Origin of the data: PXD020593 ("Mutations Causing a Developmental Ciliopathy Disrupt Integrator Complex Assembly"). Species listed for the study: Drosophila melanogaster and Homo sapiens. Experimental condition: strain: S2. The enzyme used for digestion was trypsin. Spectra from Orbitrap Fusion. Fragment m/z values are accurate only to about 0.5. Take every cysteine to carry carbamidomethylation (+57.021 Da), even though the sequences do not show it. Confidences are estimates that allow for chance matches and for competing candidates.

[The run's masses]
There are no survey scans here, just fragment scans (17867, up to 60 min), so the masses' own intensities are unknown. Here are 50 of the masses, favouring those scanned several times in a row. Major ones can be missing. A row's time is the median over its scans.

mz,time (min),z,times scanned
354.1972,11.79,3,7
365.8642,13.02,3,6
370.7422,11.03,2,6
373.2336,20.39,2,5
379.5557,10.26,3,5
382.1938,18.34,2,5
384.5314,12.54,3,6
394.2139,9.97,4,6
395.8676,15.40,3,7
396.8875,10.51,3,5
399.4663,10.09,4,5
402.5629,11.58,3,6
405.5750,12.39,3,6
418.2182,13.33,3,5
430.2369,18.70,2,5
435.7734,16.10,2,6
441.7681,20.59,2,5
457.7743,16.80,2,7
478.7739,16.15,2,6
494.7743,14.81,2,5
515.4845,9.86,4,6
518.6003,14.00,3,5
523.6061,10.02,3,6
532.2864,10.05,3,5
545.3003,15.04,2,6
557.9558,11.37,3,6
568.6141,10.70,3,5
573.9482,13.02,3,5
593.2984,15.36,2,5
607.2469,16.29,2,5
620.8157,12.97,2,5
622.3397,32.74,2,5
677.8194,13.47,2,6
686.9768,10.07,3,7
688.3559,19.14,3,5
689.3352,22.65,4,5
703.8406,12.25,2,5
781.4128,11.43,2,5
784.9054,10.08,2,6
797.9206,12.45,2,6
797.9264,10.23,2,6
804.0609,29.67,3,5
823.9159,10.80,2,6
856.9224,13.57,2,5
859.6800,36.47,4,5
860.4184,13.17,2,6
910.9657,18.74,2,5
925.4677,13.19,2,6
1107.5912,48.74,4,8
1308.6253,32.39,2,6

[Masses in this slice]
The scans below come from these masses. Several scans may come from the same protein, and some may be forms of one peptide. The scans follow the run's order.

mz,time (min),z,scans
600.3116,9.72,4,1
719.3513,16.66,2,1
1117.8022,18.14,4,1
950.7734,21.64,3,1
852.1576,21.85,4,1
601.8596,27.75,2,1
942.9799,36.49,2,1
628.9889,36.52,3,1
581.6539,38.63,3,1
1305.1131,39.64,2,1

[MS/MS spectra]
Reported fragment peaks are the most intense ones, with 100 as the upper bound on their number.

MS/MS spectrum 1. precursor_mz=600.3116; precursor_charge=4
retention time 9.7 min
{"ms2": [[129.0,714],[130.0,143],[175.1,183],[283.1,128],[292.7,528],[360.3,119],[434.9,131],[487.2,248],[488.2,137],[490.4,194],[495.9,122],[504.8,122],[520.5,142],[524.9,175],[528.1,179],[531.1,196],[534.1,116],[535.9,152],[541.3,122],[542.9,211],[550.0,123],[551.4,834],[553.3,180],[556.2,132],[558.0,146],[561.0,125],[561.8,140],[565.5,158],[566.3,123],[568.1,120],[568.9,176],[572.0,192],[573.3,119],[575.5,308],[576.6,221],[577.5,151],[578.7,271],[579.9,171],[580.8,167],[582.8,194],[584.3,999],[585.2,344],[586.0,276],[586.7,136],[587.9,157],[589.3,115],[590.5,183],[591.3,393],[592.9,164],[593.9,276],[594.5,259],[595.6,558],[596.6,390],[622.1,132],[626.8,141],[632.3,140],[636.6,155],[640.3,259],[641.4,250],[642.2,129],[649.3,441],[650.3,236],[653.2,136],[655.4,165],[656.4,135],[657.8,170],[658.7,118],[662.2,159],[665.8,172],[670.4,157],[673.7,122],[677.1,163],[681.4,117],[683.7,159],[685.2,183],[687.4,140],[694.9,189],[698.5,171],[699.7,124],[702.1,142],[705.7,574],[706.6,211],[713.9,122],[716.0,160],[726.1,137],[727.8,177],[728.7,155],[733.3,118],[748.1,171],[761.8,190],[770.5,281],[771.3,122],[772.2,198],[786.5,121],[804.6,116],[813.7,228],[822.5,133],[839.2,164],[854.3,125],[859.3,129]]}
ID: KAEDAKPQTQAELESSTPPSKR - confident, 99%
Assigned peaks:
* 175.1 = y1
* 487.2 = y4
* 584.3 = y5
* 292.7 = y5++
* 685.2 = y6
* 859.3 = y8
* 551.4 = y10++
* 649.3 = b12++
* 705.7 = b13++
* 770.5 = b14++
* 585.2 = y5 iso1

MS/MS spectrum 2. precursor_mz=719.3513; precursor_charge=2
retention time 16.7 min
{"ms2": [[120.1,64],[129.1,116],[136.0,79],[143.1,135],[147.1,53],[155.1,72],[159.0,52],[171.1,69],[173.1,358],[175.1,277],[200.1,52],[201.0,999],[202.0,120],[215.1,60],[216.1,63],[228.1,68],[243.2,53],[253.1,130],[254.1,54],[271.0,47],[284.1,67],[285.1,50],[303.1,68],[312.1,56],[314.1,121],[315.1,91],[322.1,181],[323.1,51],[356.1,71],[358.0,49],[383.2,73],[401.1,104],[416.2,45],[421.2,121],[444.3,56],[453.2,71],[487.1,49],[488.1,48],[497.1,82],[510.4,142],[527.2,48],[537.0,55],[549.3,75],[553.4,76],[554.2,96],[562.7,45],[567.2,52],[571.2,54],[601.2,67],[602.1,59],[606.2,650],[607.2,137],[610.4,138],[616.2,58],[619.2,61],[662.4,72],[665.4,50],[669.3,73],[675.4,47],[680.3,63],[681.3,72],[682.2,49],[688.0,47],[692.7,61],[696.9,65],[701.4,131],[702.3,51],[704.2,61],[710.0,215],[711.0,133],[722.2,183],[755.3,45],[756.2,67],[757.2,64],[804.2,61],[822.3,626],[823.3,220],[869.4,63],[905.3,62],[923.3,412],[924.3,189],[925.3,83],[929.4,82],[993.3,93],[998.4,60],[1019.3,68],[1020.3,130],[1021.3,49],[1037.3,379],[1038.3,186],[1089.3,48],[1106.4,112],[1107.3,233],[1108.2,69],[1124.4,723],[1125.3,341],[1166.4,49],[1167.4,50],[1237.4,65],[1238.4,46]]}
ID: AEISNTTN(deam)GQVFR - confident, 98%
Assigned peaks:
* 175.1 = y1
* 322.1 = y2
* 421.2 = y3
* 549.3 = y4
* 606.2 = y5
* 822.3 = y7
* 923.3 = y8
* 1037.3 = y9
* 1124.4 = y10
* 1237.4 = y11
* 201.0 = b2
* 314.1 = b3
* 401.1 = b4
* 616.2 = b6
* 704.2 = y6-NH3
* 905.3 = y8-H2O
* 1019.3 = y9-H2O
* 1020.3 = y9-NH3
* 510.4 = y9-H2O++
* 1106.4 = y10-H2O
* 1107.3 = y10-NH3
* 610.4 = y11-H2O++
* 383.2 = b4-H2O
* 497.1 = b5-H2O
* 173.1 = a2
* 487.1 = a5
* 710.0 = prec-H2O++
* 120.1 = imm F
* 607.2 = y5 iso1
* 823.3 = y7 iso1
* 924.3 = y8 iso1
* 1021.3 = y9-NH3 iso1
* 1038.3 = y9 iso1
* 1108.2 = y10-NH3 iso1
* 1125.3 = y10 iso1
* 1238.4 = y11 iso1

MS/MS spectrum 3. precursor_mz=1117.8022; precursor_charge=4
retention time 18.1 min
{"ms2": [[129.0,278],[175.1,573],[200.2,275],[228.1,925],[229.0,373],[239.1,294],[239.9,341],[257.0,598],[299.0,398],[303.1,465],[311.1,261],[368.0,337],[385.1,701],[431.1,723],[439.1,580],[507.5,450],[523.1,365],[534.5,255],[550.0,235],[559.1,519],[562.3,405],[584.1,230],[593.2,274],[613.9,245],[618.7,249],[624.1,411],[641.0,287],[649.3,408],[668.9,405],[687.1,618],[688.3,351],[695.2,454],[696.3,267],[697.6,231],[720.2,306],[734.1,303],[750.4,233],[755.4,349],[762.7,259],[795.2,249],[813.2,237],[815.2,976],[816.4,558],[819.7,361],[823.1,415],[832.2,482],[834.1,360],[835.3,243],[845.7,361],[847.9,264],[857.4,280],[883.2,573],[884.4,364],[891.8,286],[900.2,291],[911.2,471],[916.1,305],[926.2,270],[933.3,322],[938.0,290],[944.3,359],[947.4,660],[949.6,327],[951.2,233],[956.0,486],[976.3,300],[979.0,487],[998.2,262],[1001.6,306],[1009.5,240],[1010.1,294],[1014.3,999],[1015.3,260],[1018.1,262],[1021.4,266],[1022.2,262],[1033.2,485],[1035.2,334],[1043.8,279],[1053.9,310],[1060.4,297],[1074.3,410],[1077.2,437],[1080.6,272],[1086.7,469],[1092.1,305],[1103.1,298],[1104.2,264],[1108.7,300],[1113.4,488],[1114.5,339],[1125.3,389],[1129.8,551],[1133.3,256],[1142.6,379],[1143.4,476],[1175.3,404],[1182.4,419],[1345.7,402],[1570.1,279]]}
ID: INAPPPNQTVTSLQQQQQQQAQQQQQQQQQAQQQQQQR picked at isotope +1 - leaning, 80%; alternatively something unlisted - doubtful, 20%
Assigned peaks:
* 175.1 = y1
* 303.1 = y2
* 431.1 = y3
* 559.1 = y4
* 687.1 = y5
* 815.2 = y6
* 1014.3 = y8
* 891.8 = y14++
* 228.1 = b2
* 299.0 = b3
* 832.2 = b8
* 933.3 = b9
* 1133.3 = b11
* 688.3 = y5 iso1
* 816.4 = y6 iso1
* 1015.3 = y8 iso1

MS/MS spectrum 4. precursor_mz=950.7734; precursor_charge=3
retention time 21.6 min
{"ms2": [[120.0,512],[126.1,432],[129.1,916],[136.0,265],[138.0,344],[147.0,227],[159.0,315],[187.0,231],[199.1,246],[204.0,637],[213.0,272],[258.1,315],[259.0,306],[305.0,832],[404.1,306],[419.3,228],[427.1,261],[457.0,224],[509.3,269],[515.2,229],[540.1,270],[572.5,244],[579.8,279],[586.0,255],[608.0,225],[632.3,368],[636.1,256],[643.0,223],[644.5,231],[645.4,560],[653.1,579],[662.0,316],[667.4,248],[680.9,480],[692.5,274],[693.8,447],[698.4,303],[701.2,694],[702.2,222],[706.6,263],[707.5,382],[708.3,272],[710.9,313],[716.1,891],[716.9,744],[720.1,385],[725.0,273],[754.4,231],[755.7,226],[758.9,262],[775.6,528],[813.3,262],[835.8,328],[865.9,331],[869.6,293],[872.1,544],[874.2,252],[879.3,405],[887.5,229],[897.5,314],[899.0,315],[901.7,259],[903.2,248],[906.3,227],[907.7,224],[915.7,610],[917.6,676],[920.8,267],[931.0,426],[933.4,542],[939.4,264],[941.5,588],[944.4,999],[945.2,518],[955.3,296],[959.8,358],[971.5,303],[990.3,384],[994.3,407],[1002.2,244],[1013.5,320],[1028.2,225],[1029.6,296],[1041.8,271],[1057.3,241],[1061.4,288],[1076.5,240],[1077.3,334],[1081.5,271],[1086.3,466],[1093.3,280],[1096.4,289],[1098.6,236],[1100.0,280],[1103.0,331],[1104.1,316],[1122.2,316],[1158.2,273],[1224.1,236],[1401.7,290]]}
ID: QETFFKDDANHDPQWSEEQIVSAK picked at isotope +1 - fairly confident, 85%; alternatively something unlisted - doubtful, 15%
Assigned peaks:
* 147.0 = y1
* 305.0 = y3
* 404.1 = y4
* 645.4 = y6
* 903.2 = y8
* 990.3 = y9
* 1401.7 = y12
* 701.2 = y12++
* 758.9 = y13++
* 907.7 = y23+++
* 258.1 = b2
* 653.1 = b5
* 667.4 = b11++
* 725.0 = b12++
* 1103.0 = b18++
* 636.1 = b5-NH3
* 901.7 = b23+++ or y23-H2O+++
* 944.4 = prec-H2O+++
* 120.0 = imm F
* 159.0 = imm W

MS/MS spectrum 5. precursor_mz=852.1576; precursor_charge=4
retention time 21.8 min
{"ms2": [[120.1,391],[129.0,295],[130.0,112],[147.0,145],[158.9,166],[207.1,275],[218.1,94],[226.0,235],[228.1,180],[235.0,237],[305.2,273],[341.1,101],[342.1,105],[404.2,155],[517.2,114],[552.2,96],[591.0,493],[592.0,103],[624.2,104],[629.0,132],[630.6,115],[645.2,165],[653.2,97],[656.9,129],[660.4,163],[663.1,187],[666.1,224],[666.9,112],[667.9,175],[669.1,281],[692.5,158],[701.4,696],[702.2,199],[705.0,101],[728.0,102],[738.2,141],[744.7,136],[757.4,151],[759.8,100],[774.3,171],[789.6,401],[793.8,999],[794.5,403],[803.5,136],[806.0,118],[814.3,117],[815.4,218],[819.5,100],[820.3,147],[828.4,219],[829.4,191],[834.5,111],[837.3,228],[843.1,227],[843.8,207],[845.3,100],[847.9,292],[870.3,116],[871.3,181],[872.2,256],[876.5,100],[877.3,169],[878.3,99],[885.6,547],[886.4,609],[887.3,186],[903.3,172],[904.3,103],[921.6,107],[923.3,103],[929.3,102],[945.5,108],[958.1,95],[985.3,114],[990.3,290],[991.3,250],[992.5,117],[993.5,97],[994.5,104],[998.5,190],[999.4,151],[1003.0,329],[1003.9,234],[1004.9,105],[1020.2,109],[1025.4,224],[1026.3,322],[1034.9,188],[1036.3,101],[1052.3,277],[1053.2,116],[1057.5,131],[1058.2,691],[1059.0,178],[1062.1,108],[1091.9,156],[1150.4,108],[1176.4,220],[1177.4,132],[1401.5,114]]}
ID: FSPPKQETFFKDDANHDPQWSEEQIVSAK - confident, 99%
Assigned peaks:
* 147.0 = y1
* 218.1 = y2
* 305.2 = y3
* 404.2 = y4
* 517.2 = y5
* 645.2 = y6
* 774.3 = y7
* 903.3 = y8
* 990.3 = y9
* 1176.4 = y10
* 1401.5 = y12
* 1034.9 = y18++
* 1058.2 = y27+++
* 235.0 = b2
* 814.3 = b7
* 945.5 = b16++
* 1003.0 = b17++
* 129.0 = y1-H2O
* 757.4 = y7-NH3
* 886.4 = y8-NH3
* 207.1 = a2
* 701.4 = b18+++ or y12++
* 847.9 = prec-H2O++++
* 120.1 = imm F
* 158.9 = imm W
* 887.3 = y8-NH3 iso1
* 904.3 = y8 iso1
* 1177.4 = y10 iso1

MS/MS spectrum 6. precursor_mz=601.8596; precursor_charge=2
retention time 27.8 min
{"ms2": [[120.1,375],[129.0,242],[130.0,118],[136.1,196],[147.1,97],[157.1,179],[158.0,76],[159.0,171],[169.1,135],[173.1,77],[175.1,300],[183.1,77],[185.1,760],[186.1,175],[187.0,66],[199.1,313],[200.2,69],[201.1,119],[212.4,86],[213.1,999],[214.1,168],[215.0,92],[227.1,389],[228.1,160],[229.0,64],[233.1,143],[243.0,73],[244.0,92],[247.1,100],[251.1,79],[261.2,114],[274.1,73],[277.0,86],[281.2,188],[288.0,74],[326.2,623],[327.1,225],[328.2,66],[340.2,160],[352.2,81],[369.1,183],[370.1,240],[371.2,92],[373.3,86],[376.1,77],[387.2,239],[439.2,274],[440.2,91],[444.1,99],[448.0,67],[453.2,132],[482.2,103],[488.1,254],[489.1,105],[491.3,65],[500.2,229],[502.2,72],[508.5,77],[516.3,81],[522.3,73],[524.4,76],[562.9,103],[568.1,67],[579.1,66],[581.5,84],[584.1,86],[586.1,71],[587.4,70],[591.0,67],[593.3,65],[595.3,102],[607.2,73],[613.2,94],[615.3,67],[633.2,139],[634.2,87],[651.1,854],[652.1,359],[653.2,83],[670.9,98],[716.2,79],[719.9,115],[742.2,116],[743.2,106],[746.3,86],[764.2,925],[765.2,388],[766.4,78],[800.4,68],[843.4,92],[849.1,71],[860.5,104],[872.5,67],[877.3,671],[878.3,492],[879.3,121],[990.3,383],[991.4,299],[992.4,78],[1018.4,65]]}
ID: VLILLYTPDR - confident, 99%
Assigned peaks:
* 175.1 = y1
* 387.2 = y3
* 488.1 = y4
* 651.1 = y5
* 764.2 = y6
* 877.3 = y7
* 990.3 = y8
* 213.1 = b2
* 326.2 = b3
* 439.2 = b4
* 157.1 = y1-H2O
* 369.1 = y3-H2O
* 370.1 = y3-NH3
* 746.3 = y6-H2O
* 185.1 = a2
* 524.4 = a5
* 136.1 = imm Y
* 440.2 = b4 iso1
* 489.1 = y4 iso1
* 652.1 = y5 iso1
* 765.2 = y6 iso1
* 991.4 = y8 iso1

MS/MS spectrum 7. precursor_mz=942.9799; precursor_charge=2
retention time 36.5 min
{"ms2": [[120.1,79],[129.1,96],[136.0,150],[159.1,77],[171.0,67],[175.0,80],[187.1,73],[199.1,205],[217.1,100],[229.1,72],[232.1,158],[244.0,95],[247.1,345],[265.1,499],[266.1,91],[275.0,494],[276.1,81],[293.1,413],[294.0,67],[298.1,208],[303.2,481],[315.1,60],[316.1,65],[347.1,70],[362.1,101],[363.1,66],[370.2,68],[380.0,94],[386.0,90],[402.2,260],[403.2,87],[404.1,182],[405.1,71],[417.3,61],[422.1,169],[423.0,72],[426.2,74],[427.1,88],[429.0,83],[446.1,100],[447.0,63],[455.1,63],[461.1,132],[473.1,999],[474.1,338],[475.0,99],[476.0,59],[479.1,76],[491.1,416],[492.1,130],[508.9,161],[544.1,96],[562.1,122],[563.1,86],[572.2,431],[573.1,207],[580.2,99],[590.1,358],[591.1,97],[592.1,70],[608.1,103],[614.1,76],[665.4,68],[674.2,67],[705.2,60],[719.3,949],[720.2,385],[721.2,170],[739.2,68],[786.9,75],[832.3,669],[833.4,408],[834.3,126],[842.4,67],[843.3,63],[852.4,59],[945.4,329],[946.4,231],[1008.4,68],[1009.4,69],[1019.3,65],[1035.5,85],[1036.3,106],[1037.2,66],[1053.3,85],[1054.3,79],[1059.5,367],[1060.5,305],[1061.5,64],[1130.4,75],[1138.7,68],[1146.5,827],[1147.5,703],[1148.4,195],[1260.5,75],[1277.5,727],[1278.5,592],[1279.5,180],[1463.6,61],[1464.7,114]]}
ID: EYESVMSNLIFVAVAGR - confident, 99%
Assigned peaks:
* 175.0 = y1
* 232.1 = y2
* 303.2 = y3
* 402.2 = y4
* 473.1 = y5
* 572.2 = y6
* 719.3 = y7
* 832.3 = y8
* 945.4 = y9
* 1059.5 = y10
* 1146.5 = y11
* 1277.5 = y12
* 1463.6 = y14
* 293.1 = b2
* 422.1 = b3
* 608.1 = b5
* 739.2 = b6
* 1053.3 = b9
* 455.1 = y5-H2O
* 1260.5 = y12-NH3
* 275.0 = b2-H2O
* 404.1 = b3-H2O
* 491.1 = b4-H2O
* 590.1 = b5-H2O
* 1036.3 = b9-NH3
* 265.1 = a2
* 136.0 = imm Y
* 403.2 = y4 iso1
* 474.1 = y5 iso1
* 492.1 = b4-H2O iso1
* 573.1 = y6 iso1
* 591.1 = b5-H2O iso1
* 720.2 = y7 iso1
* 833.4 = y8 iso1
* 946.4 = y9 iso1
* 1037.2 = b9-NH3 iso1
* 1060.5 = y10 iso1
* 1147.5 = y11 iso1
* 1278.5 = y12 iso1

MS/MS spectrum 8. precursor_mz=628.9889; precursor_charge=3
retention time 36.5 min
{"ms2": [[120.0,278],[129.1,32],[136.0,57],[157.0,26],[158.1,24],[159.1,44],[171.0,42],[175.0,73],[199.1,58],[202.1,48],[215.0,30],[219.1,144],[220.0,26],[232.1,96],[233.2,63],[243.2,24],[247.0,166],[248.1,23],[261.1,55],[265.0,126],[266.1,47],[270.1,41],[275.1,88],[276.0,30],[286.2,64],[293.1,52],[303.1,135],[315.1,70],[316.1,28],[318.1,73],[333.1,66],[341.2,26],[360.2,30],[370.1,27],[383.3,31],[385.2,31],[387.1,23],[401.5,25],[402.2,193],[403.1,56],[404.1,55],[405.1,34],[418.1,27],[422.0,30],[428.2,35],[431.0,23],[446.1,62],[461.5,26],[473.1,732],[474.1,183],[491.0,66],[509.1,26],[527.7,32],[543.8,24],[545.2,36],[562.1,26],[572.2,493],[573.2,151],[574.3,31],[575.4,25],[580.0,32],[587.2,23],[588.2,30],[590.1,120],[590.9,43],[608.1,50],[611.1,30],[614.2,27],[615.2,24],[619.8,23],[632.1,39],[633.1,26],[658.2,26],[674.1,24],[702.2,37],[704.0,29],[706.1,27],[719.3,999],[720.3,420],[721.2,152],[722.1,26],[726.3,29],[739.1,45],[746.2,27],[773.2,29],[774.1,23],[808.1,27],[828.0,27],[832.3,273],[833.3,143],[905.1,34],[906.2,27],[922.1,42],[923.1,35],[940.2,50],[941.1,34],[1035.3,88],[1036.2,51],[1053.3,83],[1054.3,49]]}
The same neutral mass as scan 7, at another charge and at about the same time. The peaks in common include scan 7's y1, y2, y3, y4, y5, y6, y7 and y8.
ID: EYESVMSNLIFVAVAGR - confident, 99%
Assigned peaks:
* 175.0 = y1
* 232.1 = y2
* 303.1 = y3
* 402.2 = y4
* 473.1 = y5
* 572.2 = y6
* 719.3 = y7
* 832.3 = y8
* 293.1 = b2
* 422.0 = b3
* 509.1 = b4
* 608.1 = b5
* 940.2 = b8
* 1053.3 = b9
* 215.0 = y2-NH3
* 385.2 = y4-NH3
* 275.1 = b2-H2O
* 590.1 = b5-H2O
* 1035.3 = b9-H2O
* 265.0 = a2
* 120.0 = imm F
* 136.0 = imm Y
* 403.1 = y4 iso1
* 474.1 = y5 iso1
* 573.2 = y6 iso1
* 590.9 = b5-H2O iso1
* 720.3 = y7 iso1
* 833.3 = y8 iso1
* 941.1 = b8 iso1
* 1036.2 = b9-H2O iso1
* 1054.3 = b9 iso1

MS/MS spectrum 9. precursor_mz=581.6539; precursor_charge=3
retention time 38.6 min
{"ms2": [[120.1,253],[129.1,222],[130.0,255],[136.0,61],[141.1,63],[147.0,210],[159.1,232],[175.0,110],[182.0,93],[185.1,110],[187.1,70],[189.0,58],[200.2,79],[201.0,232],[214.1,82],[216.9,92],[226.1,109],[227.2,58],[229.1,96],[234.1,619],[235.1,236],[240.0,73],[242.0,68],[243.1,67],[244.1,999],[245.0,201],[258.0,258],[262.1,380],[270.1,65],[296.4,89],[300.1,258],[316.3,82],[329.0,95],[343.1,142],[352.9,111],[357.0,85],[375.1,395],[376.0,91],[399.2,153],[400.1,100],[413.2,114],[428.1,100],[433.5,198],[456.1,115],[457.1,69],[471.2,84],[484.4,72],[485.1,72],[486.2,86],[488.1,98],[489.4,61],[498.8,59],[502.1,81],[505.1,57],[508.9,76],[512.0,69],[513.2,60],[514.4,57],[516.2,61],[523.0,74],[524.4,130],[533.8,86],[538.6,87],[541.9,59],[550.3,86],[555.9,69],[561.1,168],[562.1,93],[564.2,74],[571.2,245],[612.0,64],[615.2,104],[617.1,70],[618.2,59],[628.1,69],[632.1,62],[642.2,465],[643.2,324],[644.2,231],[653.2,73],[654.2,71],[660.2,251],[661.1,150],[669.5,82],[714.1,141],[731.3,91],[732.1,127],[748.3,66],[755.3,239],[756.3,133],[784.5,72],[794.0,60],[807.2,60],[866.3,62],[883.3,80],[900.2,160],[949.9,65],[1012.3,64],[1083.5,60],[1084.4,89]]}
ID: NFIWVAEQLADIVPK - confident, 99%
Assigned peaks:
* 147.0 = y1
* 244.1 = y2
* 343.1 = y3
* 456.1 = y4
* 571.2 = y5
* 642.2 = y6
* 755.3 = y7
* 883.3 = y8
* 262.1 = b2
* 375.1 = b3
* 561.1 = b4
* 660.2 = b5
* 731.3 = b6
* 866.3 = y8-NH3
* 357.0 = b3-H2O
* 234.1 = a2
* 120.1 = imm F
* 159.1 = imm W
* 376.0 = b3 iso1
* 756.3 = y7 iso1

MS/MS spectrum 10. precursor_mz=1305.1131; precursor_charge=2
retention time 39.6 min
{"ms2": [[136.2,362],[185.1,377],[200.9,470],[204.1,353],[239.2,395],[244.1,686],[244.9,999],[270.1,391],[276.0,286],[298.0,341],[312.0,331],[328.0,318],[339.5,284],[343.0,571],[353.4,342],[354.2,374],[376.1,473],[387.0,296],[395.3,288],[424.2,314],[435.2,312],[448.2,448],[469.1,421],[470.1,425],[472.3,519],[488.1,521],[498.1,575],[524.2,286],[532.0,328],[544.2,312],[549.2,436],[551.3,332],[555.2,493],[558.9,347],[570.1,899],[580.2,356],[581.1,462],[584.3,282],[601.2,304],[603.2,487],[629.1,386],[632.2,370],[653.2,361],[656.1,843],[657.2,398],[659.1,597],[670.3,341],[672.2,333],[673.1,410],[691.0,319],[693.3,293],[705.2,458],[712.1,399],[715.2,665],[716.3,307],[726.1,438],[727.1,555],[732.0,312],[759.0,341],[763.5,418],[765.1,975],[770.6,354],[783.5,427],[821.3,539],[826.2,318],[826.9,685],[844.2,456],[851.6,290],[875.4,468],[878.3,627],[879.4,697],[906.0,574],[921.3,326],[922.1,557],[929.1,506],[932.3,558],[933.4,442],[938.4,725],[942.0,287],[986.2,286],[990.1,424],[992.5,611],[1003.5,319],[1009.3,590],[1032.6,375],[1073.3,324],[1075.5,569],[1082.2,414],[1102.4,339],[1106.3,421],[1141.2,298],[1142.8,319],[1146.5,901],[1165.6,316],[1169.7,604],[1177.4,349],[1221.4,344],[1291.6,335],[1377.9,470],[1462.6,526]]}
ID: VEFGICDDGNIVLADIIDSDSWR - fairly confident, 90%
Assigned peaks:
* 448.2 = y3
* 765.1 = y6
* 878.3 = y7
* 1106.3 = y9
* 1177.4 = y10
* 1032.6 = y18++
* 376.1 = b3
* 821.3 = b7
* 200.9 = a2

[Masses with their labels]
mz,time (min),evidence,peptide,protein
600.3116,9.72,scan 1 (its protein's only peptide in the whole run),KAEDAKPQTQAELESSTPPSKR,su(sable) (rests on one peptide)
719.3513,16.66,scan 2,AEISNTTN(deam)GQVFR,Paics
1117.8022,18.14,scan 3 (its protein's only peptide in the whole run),INAPPPNQTVTSLQQQQQQQAQQQQQQQQQAQQQQQQR picked at isotope +1 (uncertain),"MED25, if the peptide is right (rests on one peptide)"
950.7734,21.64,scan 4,QETFFKDDANHDPQWSEEQIVSAK picked at isotope +1,Paics
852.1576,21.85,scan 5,FSPPKQETFFKDDANHDPQWSEEQIVSAK,Paics
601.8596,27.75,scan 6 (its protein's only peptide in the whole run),VLILLYTPDR,MED25 (rests on one peptide)
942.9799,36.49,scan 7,EYESVMSNLIFVAVAGR,Paics
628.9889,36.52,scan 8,EYESVMSNLIFVAVAGR,Paics
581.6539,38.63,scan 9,NFIWVAEQLADIVPK,Paics
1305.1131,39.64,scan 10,VEFGICDDGNIVLADIIDSDSWR,Paics

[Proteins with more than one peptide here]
- Scans 2, 4, 5, 7, 8, 9 and 10: 6 peptides of Bifunctional phosphoribosylaminoimidazole carboxylase/phosphoribosylaminoimidazole succinocarboxamide synthetase (Paics, Q9I7S8). These scans cover residues 59-71, 126-154, 197-219, 252-266 and 318-334 of its 429 residues.